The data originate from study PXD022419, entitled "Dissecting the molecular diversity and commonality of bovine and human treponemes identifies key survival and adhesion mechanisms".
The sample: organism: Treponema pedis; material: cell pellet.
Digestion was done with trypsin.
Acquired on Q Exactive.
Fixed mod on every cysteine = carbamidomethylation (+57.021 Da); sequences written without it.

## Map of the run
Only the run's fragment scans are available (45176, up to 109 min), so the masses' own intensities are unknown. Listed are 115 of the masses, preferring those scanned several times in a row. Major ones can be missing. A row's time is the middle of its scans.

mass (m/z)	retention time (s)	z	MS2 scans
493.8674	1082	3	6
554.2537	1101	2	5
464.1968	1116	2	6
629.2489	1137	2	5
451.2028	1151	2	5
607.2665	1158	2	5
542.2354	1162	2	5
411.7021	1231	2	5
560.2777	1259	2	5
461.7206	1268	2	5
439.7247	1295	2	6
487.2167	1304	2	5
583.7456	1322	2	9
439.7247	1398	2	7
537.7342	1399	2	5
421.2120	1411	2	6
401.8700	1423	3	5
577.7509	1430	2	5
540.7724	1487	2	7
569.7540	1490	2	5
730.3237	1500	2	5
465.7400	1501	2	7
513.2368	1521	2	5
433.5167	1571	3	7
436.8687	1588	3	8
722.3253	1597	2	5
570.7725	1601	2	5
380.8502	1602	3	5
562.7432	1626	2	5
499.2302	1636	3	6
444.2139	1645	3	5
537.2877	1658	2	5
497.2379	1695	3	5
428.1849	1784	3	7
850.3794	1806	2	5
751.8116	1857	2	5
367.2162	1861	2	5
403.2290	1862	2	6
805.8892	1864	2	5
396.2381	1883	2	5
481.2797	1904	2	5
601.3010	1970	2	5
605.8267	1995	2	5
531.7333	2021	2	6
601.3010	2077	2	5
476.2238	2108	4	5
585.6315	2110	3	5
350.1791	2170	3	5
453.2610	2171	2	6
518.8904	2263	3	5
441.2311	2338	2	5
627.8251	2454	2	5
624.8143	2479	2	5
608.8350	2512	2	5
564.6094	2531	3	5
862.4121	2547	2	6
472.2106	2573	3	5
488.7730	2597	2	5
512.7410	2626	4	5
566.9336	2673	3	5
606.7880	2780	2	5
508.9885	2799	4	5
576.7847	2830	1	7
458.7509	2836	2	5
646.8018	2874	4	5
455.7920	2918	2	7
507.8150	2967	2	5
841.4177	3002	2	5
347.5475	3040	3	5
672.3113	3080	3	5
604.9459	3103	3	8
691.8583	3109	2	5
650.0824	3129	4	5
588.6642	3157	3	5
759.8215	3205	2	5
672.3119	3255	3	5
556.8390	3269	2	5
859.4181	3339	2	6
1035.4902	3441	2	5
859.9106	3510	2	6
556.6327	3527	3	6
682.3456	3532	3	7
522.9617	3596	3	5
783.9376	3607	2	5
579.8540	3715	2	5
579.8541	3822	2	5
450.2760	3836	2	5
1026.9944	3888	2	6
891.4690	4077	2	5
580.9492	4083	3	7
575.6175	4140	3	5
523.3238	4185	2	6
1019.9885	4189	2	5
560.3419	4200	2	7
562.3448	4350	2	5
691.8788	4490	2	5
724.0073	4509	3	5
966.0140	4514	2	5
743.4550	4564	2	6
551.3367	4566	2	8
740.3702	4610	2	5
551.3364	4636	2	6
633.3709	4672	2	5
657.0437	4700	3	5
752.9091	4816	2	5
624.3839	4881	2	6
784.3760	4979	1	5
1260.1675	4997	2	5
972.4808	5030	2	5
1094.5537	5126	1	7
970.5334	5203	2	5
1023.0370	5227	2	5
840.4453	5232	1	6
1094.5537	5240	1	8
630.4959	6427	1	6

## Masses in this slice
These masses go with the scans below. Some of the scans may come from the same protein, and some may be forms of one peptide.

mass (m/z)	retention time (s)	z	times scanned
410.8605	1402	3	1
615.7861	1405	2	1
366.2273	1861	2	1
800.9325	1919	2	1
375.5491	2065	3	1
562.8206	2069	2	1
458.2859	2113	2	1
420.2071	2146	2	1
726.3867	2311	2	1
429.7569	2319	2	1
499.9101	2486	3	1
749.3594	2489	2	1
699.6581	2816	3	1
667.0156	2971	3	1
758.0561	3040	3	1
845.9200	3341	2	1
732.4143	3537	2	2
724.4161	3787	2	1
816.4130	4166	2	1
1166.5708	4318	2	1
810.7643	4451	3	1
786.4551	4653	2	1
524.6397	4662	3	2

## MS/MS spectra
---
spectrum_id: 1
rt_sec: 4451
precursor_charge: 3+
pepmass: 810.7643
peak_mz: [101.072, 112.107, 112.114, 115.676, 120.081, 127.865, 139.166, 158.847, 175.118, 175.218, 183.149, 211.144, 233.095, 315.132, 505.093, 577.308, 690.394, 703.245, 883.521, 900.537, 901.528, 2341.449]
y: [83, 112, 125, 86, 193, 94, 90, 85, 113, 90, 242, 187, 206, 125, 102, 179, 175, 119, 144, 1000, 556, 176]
Annotation:
- 101.072: imm Q
- 175.118: y1
- 183.149: PL-CO internal
- 211.144: PL internal
- 233.095: b2
- 577.308: y5
- 690.394: y6
- 900.537: y8
Proposed peptide: TMLQEGLGLQADSSVPLIGMITR 0.60

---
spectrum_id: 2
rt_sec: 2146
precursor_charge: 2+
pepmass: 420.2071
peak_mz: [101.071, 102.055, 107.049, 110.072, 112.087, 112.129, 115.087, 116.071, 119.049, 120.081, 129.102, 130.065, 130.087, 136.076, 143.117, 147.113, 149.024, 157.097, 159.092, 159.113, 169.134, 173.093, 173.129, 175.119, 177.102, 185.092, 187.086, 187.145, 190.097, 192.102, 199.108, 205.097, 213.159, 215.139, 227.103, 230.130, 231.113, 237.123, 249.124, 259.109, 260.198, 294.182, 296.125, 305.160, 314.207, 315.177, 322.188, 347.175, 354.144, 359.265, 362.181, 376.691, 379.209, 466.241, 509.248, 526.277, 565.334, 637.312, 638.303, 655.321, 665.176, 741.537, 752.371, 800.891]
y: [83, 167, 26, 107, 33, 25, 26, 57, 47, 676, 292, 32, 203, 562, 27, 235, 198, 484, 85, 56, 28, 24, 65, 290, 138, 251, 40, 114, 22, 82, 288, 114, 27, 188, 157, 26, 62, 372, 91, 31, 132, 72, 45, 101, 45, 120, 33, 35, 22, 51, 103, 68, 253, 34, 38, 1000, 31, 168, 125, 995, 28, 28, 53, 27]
Annotation:
- 102.055: imm E
- 112.087: imm R-NH3
- 120.081: imm F
- 157.097: a2
- 175.119: y1
- 177.102: FG-CO internal
- 185.092: b2
- 199.108: PE-CO internal
- 205.097: FG internal
- 227.103: PE internal
- 296.125: b3-H2O
- 305.160: y2-NH3
- 322.188: y2
- 362.181: y3-NH3
- 376.691: y6²⁺
- 379.209: y3
- 509.248: y4-NH3
- 526.277: y4
- 637.312: y5-H2O
- 655.321: y5
- 752.371: y6
Proposed peptide: SPEFGFR 0.99

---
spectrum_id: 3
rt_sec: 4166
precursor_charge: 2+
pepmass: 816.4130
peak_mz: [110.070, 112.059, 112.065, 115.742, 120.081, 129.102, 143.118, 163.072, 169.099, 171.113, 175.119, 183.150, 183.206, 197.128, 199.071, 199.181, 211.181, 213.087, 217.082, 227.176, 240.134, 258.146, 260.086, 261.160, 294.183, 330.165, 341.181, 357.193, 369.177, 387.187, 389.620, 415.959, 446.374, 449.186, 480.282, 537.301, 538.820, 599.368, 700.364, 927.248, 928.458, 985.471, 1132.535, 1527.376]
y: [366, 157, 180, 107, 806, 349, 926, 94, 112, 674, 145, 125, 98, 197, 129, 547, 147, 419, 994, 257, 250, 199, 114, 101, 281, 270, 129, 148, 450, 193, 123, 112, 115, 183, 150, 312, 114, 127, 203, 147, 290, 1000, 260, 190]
Annotation:
- 120.081: imm F
- 129.102: y1-H2O
- 143.118: a2
- 171.113: b2
- 199.071: SE-H2O internal
- 217.082: SE internal
- 240.134: b3-H2O
- 258.146: b3
- 261.160: LF internal
- 294.183: y2
- 330.165: ISE internal
- 369.177: b4-H2O
- 387.187: b4
- 449.186: GPMY internal
- 480.282: y4
- 537.301: y5
- 700.364: y6
- 928.458: y8
- 985.471: y9
- 1132.535: y10
Proposed peptide: GISELFGPMYGSVFK 0.99

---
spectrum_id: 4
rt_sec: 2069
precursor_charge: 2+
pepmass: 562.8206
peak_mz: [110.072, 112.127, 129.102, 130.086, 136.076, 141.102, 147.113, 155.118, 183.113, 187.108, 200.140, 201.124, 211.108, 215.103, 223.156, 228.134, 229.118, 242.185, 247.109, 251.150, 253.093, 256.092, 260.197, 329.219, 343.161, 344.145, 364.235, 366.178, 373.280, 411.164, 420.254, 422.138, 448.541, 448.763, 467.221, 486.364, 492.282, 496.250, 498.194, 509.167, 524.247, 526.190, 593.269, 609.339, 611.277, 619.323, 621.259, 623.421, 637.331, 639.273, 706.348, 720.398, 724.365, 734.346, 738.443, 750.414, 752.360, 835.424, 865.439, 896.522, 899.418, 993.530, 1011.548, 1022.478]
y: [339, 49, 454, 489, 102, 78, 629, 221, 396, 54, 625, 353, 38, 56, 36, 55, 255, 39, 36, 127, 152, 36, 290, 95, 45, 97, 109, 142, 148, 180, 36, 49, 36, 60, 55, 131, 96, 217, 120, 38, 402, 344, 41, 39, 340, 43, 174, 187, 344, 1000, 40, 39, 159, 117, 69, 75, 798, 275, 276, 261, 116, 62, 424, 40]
Annotation:
- 110.072: imm H
- 129.102: y1-H2O
- 130.086: y1-NH3
- 147.113: y1
- 201.124: a2
- 211.108: b2-H2O
- 223.156: HL-CO internal
- 229.118: b2
- 242.185: y2-H2O
- 251.150: HL internal
- 253.093: DH internal
- 260.197: y2
- 364.235: HLI internal
- 366.178: DHL internal
- 373.280: y3
- 411.164: GTDH internal
- 420.254: y7²⁺
- 448.763: y8²⁺
- 467.221: TDHL internal
- 486.364: y4
- 611.277: a6
- 621.259: b6-H2O
- 623.421: y5
- 639.273: b6
- 724.365: a7
- 734.346: b7-H2O
- 752.360: b7
- 865.439: b8
- 896.522: y8
- 993.530: y9-H2O
- 1011.548: y9
Proposed peptide: IDGTDHLILK 0.99

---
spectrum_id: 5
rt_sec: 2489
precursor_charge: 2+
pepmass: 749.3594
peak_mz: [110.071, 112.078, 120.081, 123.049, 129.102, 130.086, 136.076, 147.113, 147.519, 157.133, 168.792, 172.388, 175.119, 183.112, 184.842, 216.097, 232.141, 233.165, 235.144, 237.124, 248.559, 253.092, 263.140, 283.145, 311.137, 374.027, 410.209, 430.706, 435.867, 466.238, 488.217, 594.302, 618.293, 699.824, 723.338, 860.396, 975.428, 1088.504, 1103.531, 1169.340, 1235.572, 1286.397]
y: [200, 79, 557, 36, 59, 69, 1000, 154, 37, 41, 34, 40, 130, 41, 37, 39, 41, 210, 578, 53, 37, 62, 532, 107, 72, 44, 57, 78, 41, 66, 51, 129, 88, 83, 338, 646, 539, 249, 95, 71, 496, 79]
Annotation:
- 110.071: imm H
- 120.081: imm F
- 136.076: imm Y
- 175.119: y1
- 216.097: QS internal
- 232.141: y2
- 235.144: a2
- 253.092: DH internal
- 263.140: b2
- 283.145: YF-CO internal
- 311.137: YF internal
- 410.209: b3
- 430.706: y7²⁺
- 466.238: y4
- 488.217: y8²⁺
- 594.302: y5
- 618.293: y10²⁺
- 699.824: y11²⁺
- 723.338: y6
- 860.396: y7
- 975.428: y8
- 1088.504: y9
- 1235.572: y10
Proposed peptide: VYFIDHEQSFGR 0.99

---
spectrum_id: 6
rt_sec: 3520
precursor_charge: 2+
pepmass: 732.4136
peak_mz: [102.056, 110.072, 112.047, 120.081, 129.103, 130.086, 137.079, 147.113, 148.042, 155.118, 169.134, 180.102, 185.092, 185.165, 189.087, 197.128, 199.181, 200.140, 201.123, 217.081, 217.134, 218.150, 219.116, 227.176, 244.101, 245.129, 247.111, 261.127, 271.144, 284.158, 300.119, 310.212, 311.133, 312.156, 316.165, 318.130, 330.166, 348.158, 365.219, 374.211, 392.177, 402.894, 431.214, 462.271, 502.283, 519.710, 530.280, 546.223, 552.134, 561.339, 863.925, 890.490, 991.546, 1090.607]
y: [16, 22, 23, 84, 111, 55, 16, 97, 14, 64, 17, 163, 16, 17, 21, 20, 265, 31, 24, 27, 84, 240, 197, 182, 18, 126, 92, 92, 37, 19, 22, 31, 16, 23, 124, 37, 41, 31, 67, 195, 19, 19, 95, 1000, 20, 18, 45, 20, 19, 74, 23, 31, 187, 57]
Annotation:
- 102.056: imm E
- 120.081: imm F
- 129.103: y1-H2O
- 130.086: y1-NH3
- 147.113: y1
- 169.134: VP-CO internal
- 189.087: TS internal
- 197.128: VP internal
- 199.181: a2
- 200.140: y2-H2O
- 201.123: y2-NH3
- 217.081: SE internal
- 217.134: PF-CO internal
- 218.150: y2
- 219.116: M(ox)V-CO internal
- 227.176: b2
- 245.129: PF internal
- 247.111: M(ox)V internal
- 261.127: LM(ox) internal
- 300.119: TSE-H2O internal
- 310.212: b3-CH4SO
- 312.156: SEL-H2O internal
- 316.165: PFA internal
- 318.130: TSE internal
- 330.166: SEL internal
- 348.158: M(ox)VT internal
- 365.219: y3
- 374.211: b3
- 431.214: TSEL internal
- 462.271: y4
- 561.339: y5
- 890.490: y8
- 991.546: y9
- 1090.607: y10
Proposed peptide: ILM(ox)VTSELVPFAK 0.99

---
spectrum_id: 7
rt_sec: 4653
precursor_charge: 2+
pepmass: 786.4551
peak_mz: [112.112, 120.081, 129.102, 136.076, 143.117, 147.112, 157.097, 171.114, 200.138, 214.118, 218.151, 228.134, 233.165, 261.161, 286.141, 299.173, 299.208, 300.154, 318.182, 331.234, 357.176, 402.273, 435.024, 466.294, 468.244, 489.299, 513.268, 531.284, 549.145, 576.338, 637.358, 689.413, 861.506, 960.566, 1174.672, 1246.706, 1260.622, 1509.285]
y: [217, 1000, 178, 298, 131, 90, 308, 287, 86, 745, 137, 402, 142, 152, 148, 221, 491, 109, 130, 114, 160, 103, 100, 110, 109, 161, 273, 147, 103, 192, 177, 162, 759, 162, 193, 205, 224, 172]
Annotation:
- 129.102: a2
- 143.117: GL-CO internal
- 147.112: y1
- 157.097: b2
- 171.114: GL internal
- 200.138: y2-H2O
- 214.118: b3
- 218.151: y2
- 228.134: GGL internal
- 286.141: ADV internal
- 299.173: GGLA internal
- 300.154: LAD internal
- 331.234: y3
- 357.176: GLAD internal
- 402.273: y4
- 489.299: y5
- 513.268: b6
- 576.338: y6
- 689.413: y7
- 861.506: y9
- 960.566: y10
- 1174.672: y12
Proposed peptide: VGGLADVVTALSSALAK 0.99

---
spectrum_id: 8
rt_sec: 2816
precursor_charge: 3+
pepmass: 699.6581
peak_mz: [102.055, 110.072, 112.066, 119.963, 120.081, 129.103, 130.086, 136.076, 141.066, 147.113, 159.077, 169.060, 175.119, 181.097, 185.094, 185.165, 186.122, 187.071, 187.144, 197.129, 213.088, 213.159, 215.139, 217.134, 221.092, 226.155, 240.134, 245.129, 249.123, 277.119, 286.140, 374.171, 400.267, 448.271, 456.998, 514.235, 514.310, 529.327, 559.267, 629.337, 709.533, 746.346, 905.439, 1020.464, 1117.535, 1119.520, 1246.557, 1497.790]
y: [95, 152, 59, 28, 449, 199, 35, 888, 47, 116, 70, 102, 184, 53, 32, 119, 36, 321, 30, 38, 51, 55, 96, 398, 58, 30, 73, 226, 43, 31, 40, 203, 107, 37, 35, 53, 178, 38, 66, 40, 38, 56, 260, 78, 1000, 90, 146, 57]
Annotation:
- 102.055: a1
- 120.081: imm F
- 136.076: imm Y
- 159.077: a2
- 169.060: b2-H2O
- 175.119: y1
- 187.071: b2
- 213.088: PD internal
- 217.134: PF-CO internal
- 221.092: YG internal
- 226.155: PK internal
- 245.129: PF internal
- 249.123: FE-CO internal
- 277.119: FE internal
- 286.140: b3
- 374.171: PFE internal
- 400.267: y3
- 514.310: y4
- 559.267: y9²⁺
- 629.337: y5
- 905.439: y7
- 1117.535: y9
Proposed peptide: EGVYGTPFEPDFEDNPKR 0.99

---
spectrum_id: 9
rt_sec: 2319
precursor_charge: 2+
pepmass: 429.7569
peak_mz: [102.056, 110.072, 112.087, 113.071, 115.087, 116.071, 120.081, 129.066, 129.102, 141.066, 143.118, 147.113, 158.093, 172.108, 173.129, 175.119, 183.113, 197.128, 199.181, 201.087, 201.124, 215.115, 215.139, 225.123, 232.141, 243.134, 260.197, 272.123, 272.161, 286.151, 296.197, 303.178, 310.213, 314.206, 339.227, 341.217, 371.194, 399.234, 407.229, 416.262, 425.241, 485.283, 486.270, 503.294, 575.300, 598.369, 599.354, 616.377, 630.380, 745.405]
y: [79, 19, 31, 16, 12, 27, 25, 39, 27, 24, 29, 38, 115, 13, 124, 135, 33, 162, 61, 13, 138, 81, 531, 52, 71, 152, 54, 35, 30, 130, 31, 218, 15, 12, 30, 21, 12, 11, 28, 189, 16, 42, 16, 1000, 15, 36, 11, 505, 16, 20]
Annotation:
- 102.056: a1
- 112.087: imm R-NH3
- 129.066: AG internal
- 158.093: y1-NH3
- 173.129: IS-CO internal
- 175.119: y1
- 183.113: IS-H2O internal
- 201.124: IS internal
- 215.115: y2-NH3
- 215.139: a2
- 225.123: b2-H2O
- 232.141: y2
- 243.134: b2
- 272.161: SLA internal
- 286.151: y3-NH3
- 296.197: LIS-H2O internal
- 303.178: y3
- 314.206: LIS internal
- 399.234: y4-NH3
- 416.262: y4
- 425.241: b4-H2O
- 485.283: y5-H2O
- 486.270: y5-NH3
- 503.294: y5
- 598.369: y6-H2O
- 599.354: y6-NH3
- 616.377: y6
Proposed peptide: ELISLAGR 0.99

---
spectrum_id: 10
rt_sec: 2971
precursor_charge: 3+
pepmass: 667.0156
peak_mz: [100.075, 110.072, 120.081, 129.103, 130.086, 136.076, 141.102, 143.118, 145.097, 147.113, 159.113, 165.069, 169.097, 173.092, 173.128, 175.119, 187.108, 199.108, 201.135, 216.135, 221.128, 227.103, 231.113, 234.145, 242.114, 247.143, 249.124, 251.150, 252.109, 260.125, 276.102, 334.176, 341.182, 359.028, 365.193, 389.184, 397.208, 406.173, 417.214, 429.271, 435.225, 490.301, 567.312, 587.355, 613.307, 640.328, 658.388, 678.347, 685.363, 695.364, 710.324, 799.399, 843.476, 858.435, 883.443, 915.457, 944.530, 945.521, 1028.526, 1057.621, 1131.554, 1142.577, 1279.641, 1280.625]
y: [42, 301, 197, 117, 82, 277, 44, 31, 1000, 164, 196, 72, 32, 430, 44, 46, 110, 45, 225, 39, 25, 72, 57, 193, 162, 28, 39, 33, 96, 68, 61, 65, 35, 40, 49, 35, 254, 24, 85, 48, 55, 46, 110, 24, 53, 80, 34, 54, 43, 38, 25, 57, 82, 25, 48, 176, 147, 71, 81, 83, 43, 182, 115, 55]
Annotation:
- 110.072: imm H
- 120.081: imm F
- 129.103: y1-H2O
- 130.086: y1-NH3
- 136.076: imm Y
- 145.097: a2
- 147.113: y1
- 159.113: SV-CO internal
- 169.097: SV-H2O internal
- 173.092: b2
- 187.108: SV internal
- 199.108: y3²⁺
- 216.135: y2-H2O
- 221.128: FT-CO internal
- 231.113: FT-H2O internal
- 234.145: y2
- 242.114: b3-H2O
- 247.143: VF internal
- 249.124: FT internal
- 251.150: IH internal
- 252.109: HN internal
- 260.125: b3
- 334.176: SVF internal
- 341.182: b4-H2O
- 365.193: IHN internal
- 397.208: y3
- 406.173: GYQG internal
- 435.225: SVFT internal
- 567.312: y5
- 640.328: y11²⁺
- 678.347: y6-NH3
- 695.364: y6
- 858.435: y7
- 883.443: b16²⁺
- 915.457: y8
- 1142.577: y10
- 1279.641: y11
Proposed peptide: TASVFTIHNIGYQGIYSK 0.99

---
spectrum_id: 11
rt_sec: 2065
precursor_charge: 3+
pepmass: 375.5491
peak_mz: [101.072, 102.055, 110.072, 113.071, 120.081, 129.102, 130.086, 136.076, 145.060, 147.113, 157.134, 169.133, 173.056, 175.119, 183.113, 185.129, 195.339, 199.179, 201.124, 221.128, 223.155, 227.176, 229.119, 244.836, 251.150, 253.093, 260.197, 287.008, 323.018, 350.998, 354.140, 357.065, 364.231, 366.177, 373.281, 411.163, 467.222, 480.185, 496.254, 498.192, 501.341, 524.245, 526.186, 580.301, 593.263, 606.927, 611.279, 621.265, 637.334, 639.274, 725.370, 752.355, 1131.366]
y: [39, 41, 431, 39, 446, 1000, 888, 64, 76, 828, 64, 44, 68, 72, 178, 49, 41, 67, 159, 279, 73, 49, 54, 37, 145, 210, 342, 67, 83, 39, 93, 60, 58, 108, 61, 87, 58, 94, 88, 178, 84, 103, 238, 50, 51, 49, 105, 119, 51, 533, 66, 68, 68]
The same neutral mass as scan 4, at another charge and at about the same time. Shared peaks include that scan's b2, b6, b7, y1, y2 and y3.
Annotation:
- 110.072: imm H
- 129.102: y1-H2O
- 130.086: y1-NH3
- 145.060: DG-CO internal
- 147.113: y1
- 173.056: DG internal
- 199.179: LI-CO internal
- 201.124: a2
- 223.155: HL-CO internal
- 227.176: LI internal
- 229.119: b2
- 251.150: HL internal
- 253.093: DH internal
- 260.197: y2
- 354.140: TDH internal
- 366.177: DHL internal
- 373.281: y3
- 411.163: GTDH internal
- 467.222: TDHL internal
- 611.279: a6
- 621.265: b6-H2O
- 639.274: b6
- 752.355: b7
Proposed peptide: IDGTDHLILK 0.98

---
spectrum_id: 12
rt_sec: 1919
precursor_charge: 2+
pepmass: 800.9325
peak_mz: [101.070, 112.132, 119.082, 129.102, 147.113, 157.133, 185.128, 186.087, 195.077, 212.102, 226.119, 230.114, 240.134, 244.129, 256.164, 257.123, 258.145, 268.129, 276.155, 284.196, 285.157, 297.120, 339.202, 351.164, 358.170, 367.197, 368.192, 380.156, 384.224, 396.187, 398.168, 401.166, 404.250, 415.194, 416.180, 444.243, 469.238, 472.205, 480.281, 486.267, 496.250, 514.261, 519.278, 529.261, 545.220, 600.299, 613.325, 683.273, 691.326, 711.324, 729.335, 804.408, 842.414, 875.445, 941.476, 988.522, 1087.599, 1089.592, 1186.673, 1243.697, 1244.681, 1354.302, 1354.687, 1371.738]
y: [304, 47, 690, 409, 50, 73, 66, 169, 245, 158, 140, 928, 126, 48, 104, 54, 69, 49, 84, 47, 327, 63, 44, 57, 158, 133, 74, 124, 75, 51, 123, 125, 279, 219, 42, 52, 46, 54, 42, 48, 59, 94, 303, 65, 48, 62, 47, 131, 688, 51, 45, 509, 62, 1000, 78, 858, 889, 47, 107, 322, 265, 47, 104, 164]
Annotation:
- 101.070: imm Q
- 129.102: y1-H2O
- 147.113: y1
- 157.133: IA-CO internal
- 185.128: IA internal
- 186.087: QG internal
- 212.102: b2-H2O
- 230.114: b2
- 244.129: DK internal
- 256.164: GVV internal
- 257.123: QQ internal
- 258.145: y2-H2O
- 276.155: y2
- 284.196: VIA internal
- 285.157: QGV internal
- 358.170: b3
- 384.224: QGVV internal
- 398.168: b4-NH3
- 401.166: IGDD internal
- 404.250: y3
- 415.194: b4
- 416.180: GDDK internal
- 486.267: a5
- 496.250: b5-H2O
- 514.261: b5
- 519.278: y4
- 613.325: b6
- 691.326: y6
- 804.408: y7
- 875.445: y8
- 988.522: y9
- 1087.599: y10
- 1186.673: y11
- 1243.697: y12
- 1371.738: y13
Proposed peptide: TQQGVVIAIGDDKEK 0.99

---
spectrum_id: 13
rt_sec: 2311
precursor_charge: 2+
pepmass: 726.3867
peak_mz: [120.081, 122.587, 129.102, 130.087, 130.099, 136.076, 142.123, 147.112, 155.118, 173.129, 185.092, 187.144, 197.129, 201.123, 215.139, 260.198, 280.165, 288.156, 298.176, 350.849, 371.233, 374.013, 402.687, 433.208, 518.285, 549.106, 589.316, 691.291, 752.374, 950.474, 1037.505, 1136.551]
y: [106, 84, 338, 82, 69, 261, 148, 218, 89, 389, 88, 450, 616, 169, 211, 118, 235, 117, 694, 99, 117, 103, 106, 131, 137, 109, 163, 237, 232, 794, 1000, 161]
Annotation:
- 129.102: y1-H2O
- 130.087: y1-NH3
- 136.076: imm Y
- 147.112: y1
- 173.129: TV-CO internal
- 185.092: SP internal
- 187.144: a2
- 197.129: b2-H2O
- 201.123: TV internal
- 215.139: b2
- 260.198: y2
- 288.156: TVS internal
- 298.176: b3-H2O
- 371.233: y3-H2O
- 433.208: PTYA internal
- 518.285: y4
- 589.316: y5
- 691.291: PTYAEE internal
- 752.374: y6
- 950.474: y8
- 1037.505: y9
Proposed peptide: ITTVSPTYAEEIK 0.99

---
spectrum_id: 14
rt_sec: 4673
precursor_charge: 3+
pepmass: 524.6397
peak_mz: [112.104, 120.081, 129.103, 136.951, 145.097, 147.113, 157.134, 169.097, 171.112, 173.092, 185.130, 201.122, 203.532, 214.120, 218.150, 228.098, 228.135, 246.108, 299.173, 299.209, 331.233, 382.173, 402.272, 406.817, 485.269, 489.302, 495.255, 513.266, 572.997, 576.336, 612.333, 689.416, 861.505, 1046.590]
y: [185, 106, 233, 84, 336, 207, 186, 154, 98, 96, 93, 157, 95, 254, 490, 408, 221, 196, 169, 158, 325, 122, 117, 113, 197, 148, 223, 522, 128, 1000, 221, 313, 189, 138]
The same neutral mass as scan 7, at another charge and at about the same time. Recurring here: scan 7's y1, y2, y3, y4, y5, y6, y7 and y9.
Annotation:
- 129.103: a2
- 145.097: TA-CO internal
- 147.113: y1
- 171.112: GL internal
- 173.092: TA internal
- 201.122: y2-NH3
- 214.120: b3
- 218.150: y2
- 228.098: SSA-H2O internal
- 228.135: GGL internal
- 246.108: SSA internal
- 299.173: GGLA internal
- 331.233: y3
- 402.272: y4
- 485.269: a6
- 489.302: y5
- 495.255: b6-H2O
- 513.266: b6
- 576.336: y6
- 612.333: b7
- 689.416: y7
- 861.505: y9
Proposed peptide: VGGLADVVTALSSALAK 0.99

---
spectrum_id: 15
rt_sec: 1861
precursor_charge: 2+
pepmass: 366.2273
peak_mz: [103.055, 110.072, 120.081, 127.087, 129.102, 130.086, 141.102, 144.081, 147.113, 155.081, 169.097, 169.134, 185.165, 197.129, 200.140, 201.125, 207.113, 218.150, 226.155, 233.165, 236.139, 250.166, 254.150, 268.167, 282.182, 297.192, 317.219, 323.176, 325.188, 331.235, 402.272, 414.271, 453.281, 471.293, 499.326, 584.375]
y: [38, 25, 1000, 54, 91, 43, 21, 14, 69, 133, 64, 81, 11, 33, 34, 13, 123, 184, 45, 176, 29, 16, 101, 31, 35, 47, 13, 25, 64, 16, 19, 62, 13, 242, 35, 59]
Annotation:
- 120.081: imm F
- 127.087: GP-CO internal
- 129.102: y1-H2O
- 130.086: y1-NH3
- 147.113: y1
- 155.081: GP internal
- 169.134: PV-CO internal
- 197.129: PV internal
- 200.140: y2-H2O
- 201.125: y2-NH3
- 218.150: y2
- 233.165: a2
- 254.150: GPV internal
- 268.167: LGP internal
- 317.219: y3
- 325.188: GPVA internal
- 414.271: y4
- 471.293: y5
- 584.375: y6
Proposed peptide: FLGPVAK 0.99

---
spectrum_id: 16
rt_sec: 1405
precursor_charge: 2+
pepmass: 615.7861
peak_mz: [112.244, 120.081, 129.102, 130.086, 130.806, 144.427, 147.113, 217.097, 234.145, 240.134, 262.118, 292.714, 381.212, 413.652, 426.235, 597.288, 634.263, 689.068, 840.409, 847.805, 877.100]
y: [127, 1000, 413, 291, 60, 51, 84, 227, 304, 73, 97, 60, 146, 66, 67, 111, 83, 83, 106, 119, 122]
Annotation:
- 120.081: imm F
- 129.102: y1-H2O
- 130.086: y1-NH3
- 147.113: y1
- 234.145: y2
- 262.118: b2
- 381.212: y3
- 597.288: y5
- 840.409: y7
Proposed peptide: FNEKDSEFSK 0.99

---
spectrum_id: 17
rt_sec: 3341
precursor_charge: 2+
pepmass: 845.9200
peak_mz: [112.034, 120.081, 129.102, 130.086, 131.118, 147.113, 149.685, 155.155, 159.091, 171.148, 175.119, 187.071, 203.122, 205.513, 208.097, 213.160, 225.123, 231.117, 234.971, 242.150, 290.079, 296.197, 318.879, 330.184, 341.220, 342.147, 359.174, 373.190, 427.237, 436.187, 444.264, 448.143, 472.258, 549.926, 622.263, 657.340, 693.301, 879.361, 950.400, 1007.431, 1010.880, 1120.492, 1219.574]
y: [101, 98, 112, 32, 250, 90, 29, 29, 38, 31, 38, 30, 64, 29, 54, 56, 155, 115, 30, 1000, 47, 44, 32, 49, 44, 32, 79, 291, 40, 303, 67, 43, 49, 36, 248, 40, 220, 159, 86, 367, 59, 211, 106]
Annotation:
- 129.102: y1-H2O
- 130.086: y1-NH3
- 147.113: y1
- 159.091: imm W
- 187.071: GE internal
- 203.122: MV-CO internal
- 213.160: VL internal
- 225.123: b2-NH3
- 231.117: MV internal
- 242.150: b2
- 290.079: CE internal
- 330.184: MVV internal
- 341.220: VLGA internal
- 359.174: QMV internal
- 373.190: b3
- 436.187: y3
- 444.264: a4
- 472.258: b4
- 622.263: y4
- 693.301: y5
- 879.361: y7
- 950.400: y8
- 1007.431: y9
- 1120.492: y10
- 1219.574: y11
Proposed peptide: LQMVVLGAGEAWCEK 0.99

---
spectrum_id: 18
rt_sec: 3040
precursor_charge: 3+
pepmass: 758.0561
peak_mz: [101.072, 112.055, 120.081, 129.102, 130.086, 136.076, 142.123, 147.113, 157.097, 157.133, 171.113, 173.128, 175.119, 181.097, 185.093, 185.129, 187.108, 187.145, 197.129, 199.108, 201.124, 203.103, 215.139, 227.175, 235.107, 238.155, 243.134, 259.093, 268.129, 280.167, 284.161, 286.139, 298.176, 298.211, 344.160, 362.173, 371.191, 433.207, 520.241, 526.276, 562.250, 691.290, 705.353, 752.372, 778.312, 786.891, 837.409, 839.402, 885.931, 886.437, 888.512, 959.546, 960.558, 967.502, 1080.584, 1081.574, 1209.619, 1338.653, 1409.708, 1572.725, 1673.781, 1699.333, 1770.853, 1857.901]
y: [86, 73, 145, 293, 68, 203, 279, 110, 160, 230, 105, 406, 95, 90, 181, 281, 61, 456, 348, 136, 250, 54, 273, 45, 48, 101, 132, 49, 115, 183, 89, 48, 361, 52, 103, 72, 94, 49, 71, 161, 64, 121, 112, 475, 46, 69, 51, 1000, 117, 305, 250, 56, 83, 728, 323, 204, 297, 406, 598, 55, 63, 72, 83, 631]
Against scan 13, the neutral mass is about 820.39 Da heavier. The peaks in common include that scan's b2. Shifted by that mass: that scan's y1 to 967.502 (y8 here), y2 to 1080.584 (y9 here), y4 to 1338.653 (y11 here), y5 to 1409.708 (y12 here), y8 to 1770.853 (y15 here).
Annotation:
- 120.081: imm F
- 136.076: imm Y
- 157.097: SP-CO internal
- 171.113: PT-CO internal
- 173.128: TV-CO internal
- 175.119: y1
- 181.097: PT-H2O internal
- 185.093: SP internal
- 187.108: VS internal
- 187.145: a2
- 197.129: b2-H2O
- 199.108: PT internal
- 201.124: TV internal
- 203.103: TT internal
- 215.139: b2
- 235.107: YA internal
- 243.134: EI internal
- 259.093: EE internal
- 268.129: SPT-H2O internal
- 284.161: VSP internal
- 286.139: SPT internal
- 298.176: b3-H2O
- 344.160: PTY-H2O internal
- 362.173: PTY internal
- 433.207: PTYA internal
- 526.276: y4
- 562.250: PTYAE internal
- 691.290: PTYAEE internal
- 705.353: y12²⁺
- 752.372: y6
- 786.891: y13²⁺
- 837.409: y14²⁺
- 839.402: y7
- 885.931: y15²⁺
- 967.502: y8
- 1080.584: y9
- 1209.619: y10
- 1338.653: y11
- 1409.708: y12
- 1770.853: y15
- 1857.901: y16
Proposed peptide: ITTVSPTYAEEIKSPEFGFR 0.99

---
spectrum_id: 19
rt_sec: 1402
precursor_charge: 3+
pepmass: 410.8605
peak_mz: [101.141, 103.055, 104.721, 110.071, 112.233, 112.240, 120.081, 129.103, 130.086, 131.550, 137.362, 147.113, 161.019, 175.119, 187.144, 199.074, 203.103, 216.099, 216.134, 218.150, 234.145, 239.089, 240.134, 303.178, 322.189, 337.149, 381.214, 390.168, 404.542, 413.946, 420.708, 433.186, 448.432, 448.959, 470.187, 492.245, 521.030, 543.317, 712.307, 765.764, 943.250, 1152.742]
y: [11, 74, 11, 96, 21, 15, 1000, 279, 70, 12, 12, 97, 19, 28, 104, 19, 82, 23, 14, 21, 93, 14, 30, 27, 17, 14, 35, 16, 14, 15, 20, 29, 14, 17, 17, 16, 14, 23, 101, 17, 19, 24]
The same neutral mass as scan 16, in a different charge state and at about the same time. Shared peaks include scan 16's y1, y2 and y3.
Annotation:
- 120.081: imm F
- 129.103: y1-H2O
- 130.086: y1-NH3
- 147.113: y1
- 216.134: y2-H2O
- 234.145: y2
- 381.214: y3
- 420.708: y7²⁺
- 492.245: y4-H2O
Proposed peptide: FNEKDSEFSK 0.99

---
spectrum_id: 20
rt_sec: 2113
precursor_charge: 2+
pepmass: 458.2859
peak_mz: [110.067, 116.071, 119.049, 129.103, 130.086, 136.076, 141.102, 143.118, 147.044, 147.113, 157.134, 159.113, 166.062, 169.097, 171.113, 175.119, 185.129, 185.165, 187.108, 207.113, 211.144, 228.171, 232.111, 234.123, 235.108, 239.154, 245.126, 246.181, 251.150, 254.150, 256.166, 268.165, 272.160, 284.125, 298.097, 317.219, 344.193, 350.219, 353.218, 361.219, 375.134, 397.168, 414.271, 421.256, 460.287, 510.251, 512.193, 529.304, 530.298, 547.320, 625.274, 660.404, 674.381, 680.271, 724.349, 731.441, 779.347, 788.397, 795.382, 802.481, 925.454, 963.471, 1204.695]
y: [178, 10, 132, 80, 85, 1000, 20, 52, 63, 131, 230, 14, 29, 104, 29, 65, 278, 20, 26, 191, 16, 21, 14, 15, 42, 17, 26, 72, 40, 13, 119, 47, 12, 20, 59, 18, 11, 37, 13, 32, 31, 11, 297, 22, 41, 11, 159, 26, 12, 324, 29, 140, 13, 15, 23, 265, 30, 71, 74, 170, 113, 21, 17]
Annotation:
- 157.134: a2
- 175.119: y1
- 185.129: b2
- 228.171: a3
- 245.126: y2-NH3
- 254.150: AIS-H2O internal
- 256.166: b3
- 272.160: AIS internal
- 344.193: y3-NH3
- 361.219: y3
- 460.287: y4
- 529.304: y5-H2O
- 530.298: y5-NH3
- 547.320: y5
- 660.404: y6
- 731.441: y7
- 802.481: y8
Proposed peptide: LAAISVVSR 0.99
Probable second peptide in the scan: YAVIHCVDPAVK/3 at m/z 457.91, with y1 147.113, b2 235.108, y2 246.181, y3 317.219, y4 414.271, y7 788.397, y8 925.454

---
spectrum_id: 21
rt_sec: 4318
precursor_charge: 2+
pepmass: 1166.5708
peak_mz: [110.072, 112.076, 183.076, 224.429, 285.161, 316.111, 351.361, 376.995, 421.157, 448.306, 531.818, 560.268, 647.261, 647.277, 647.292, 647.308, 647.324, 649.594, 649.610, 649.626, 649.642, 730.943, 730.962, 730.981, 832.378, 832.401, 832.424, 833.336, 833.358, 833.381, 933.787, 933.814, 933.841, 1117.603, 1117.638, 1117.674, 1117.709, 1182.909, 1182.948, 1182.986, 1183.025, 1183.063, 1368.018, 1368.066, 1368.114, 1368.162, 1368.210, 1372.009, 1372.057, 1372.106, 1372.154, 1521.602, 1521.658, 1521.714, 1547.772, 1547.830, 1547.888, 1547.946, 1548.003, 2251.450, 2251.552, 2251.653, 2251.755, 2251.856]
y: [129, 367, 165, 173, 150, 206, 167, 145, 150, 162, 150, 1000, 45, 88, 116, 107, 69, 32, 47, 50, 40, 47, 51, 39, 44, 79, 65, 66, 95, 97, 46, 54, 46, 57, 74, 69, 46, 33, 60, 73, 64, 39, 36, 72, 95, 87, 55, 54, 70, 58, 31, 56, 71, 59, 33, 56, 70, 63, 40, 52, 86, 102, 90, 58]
Annotation:
- 183.076: b2-H2O
- 316.111: b3
- 560.268: y5
- 647.292: y6
- 833.381: y7
Proposed peptide: EADLTGILNGVDTSIWSPSNDK 0.60

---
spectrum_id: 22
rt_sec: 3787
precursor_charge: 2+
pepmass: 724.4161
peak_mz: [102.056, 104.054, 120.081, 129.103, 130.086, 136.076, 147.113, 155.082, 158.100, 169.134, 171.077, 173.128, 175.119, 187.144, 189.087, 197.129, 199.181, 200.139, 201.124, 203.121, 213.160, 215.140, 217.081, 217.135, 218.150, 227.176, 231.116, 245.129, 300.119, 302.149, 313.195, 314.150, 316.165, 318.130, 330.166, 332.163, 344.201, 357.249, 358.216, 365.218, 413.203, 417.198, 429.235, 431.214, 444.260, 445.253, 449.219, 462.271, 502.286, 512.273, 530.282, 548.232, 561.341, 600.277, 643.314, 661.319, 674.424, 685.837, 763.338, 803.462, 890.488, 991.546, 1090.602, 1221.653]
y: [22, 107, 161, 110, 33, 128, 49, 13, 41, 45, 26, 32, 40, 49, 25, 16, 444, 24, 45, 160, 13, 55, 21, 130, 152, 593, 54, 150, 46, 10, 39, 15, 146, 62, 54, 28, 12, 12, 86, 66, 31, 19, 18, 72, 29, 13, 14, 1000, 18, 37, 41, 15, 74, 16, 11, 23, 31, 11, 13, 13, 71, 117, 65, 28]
Relative to scan 6, this peptide measures about 15.99 Da lighter. The peaks in common include scan 6's b2, y1, y2, y3, y4, y5 and y9. Moved by the same mass: scan 6's b3 to 358.216.
Annotation:
- 102.056: imm E
- 104.054: imm M
- 120.081: imm F
- 129.103: y1-H2O
- 130.086: y1-NH3
- 147.113: y1
- 169.134: VP-CO internal
- 171.077: TS-H2O internal
- 189.087: TS internal
- 197.129: VP internal
- 199.181: a2
- 200.139: y2-H2O
- 201.124: y2-NH3
- 203.121: MV-CO internal
- 213.160: LV internal
- 217.081: SE internal
- 217.135: PF-CO internal
- 218.150: y2
- 227.176: b2
- 231.116: MV internal
- 245.129: PF internal
- 300.119: TSE-H2O internal
- 314.150: MVT-H2O internal
- 316.165: PFA internal
- 318.130: TSE internal
- 330.166: SEL internal
- 332.163: MVT internal
- 344.201: LMV internal
- 358.216: b3
- 365.218: y3
- 417.198: VTSE internal
- 429.235: SELV internal
- 431.214: TSEL internal
- 444.260: y4-H2O
- 462.271: y4
- 561.341: y5
- 674.424: y6
- 803.462: y7
- 991.546: y9
- 1221.653: y11
Proposed peptide: ILMVTSELVPFAK 0.99

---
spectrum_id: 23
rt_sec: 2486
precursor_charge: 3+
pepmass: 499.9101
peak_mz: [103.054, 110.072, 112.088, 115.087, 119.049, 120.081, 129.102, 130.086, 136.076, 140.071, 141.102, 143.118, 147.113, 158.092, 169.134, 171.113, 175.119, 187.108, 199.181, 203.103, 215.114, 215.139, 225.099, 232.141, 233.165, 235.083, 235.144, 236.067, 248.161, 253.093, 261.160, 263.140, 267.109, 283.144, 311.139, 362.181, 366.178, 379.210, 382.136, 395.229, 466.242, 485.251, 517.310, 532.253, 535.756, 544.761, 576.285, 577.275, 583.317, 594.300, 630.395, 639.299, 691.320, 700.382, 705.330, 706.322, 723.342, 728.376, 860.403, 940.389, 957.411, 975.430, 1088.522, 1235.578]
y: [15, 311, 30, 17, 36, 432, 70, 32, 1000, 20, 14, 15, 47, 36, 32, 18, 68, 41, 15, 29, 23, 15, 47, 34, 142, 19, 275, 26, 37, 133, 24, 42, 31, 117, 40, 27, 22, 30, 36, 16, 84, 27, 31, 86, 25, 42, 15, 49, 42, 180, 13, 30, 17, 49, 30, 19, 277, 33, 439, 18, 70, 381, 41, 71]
Same neutral mass as scan 5, at another charge and at about the same time. Recurring here: scan 5's y2, y4, y5, y6, y7, y8, y9 and y10.
Annotation:
- 110.072: imm H
- 112.088: imm R-NH3
- 120.081: imm F
- 136.076: imm Y
- 158.092: y1-NH3
- 175.119: y1
- 215.114: y2-NH3
- 225.099: DH-CO internal
- 232.141: y2
- 233.165: FI-CO internal
- 235.144: a2
- 253.093: DH internal
- 261.160: FI internal
- 263.140: b2
- 267.109: HE internal
- 283.144: YF-CO internal
- 311.139: YF internal
- 366.178: IDH internal
- 379.210: y3
- 382.136: DHE internal
- 466.242: y4
- 535.756: y9-H2O²⁺
- 544.761: y9²⁺
- 576.285: y5-H2O
- 577.275: y5-NH3
- 594.300: y5
- 691.320: y11-NH3²⁺
- 705.330: y6-H2O
- 706.322: y6-NH3
- 723.342: y6
- 860.403: y7
- 957.411: y8-H2O
- 975.430: y8
- 1088.522: y9
- 1235.578: y10
Proposed peptide: VYFIDHEQSFGR 0.99

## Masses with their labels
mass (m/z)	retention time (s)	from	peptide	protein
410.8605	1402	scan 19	FNEKDSEFSK	glgA
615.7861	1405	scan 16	FNEKDSEFSK	glgA
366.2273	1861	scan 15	FLGPVAK	Arginine/agmatine antiporter (S5ZN68)
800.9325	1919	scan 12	TQQGVVIAIGDDKEK	groES
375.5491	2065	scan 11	IDGTDHLILK	groES
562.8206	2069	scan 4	IDGTDHLILK	groES
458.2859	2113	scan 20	LAAISVVSR	Arginine/agmatine antiporter (S5ZN68)
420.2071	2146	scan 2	SPEFGFR	glgA
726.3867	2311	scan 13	ITTVSPTYAEEIK	glgA
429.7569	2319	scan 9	ELISLAGR	glgA
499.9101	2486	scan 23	VYFIDHEQSFGR	glgA
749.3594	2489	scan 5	VYFIDHEQSFGR	glgA
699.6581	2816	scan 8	EGVYGTPFEPDFEDNPKR	glgA
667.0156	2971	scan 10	TASVFTIHNIGYQGIYSK	glgA
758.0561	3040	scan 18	ITTVSPTYAEEIKSPEFGFR	glgA
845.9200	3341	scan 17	LQMVVLGAGEAWCEK	glgA
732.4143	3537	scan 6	ILM(ox)VTSELVPFAK	glgA
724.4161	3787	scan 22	ILMVTSELVPFAK	glgA
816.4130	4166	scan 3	GISELFGPMYGSVFK	glgA
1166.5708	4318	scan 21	EADLTGILNGVDTSIWSPSNDK (uncertain)	glgA, if the peptide is right
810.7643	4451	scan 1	TMLQEGLGLQADSSVPLIGMITR (uncertain)	glgA, if the peptide is right
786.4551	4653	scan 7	VGGLADVVTALSSALAK	glgA
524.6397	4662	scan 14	VGGLADVVTALSSALAK	glgA

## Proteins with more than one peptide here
- Scans 2, 3, 5, 6, 7, 8, 9, 10, 13, 14, 16, 17, 18, 19, 22 and 23: 12 peptides of Glycogen synthase (glgA, S6A4N1, Treponema pedis). These scans cover residues 3-32, 84-113, 151-178, 215-234, 311-325 and 332-354 of its 492 residues. Scans 1 and 21 may belong here too.
- Scans 4, 11 and 12: 2 peptides of Co-chaperonin GroES (groES, S5ZRL7, Treponema pedis). These scans cover residues 35-49 and 70-79 of its 88 residues.
- Scans 15 and 20: 2 peptides of Arginine/agmatine antiporter (TPE_1542, S5ZN68, Treponema pedis). These scans cover residues 265-271 and 342-350 of its 424 residues.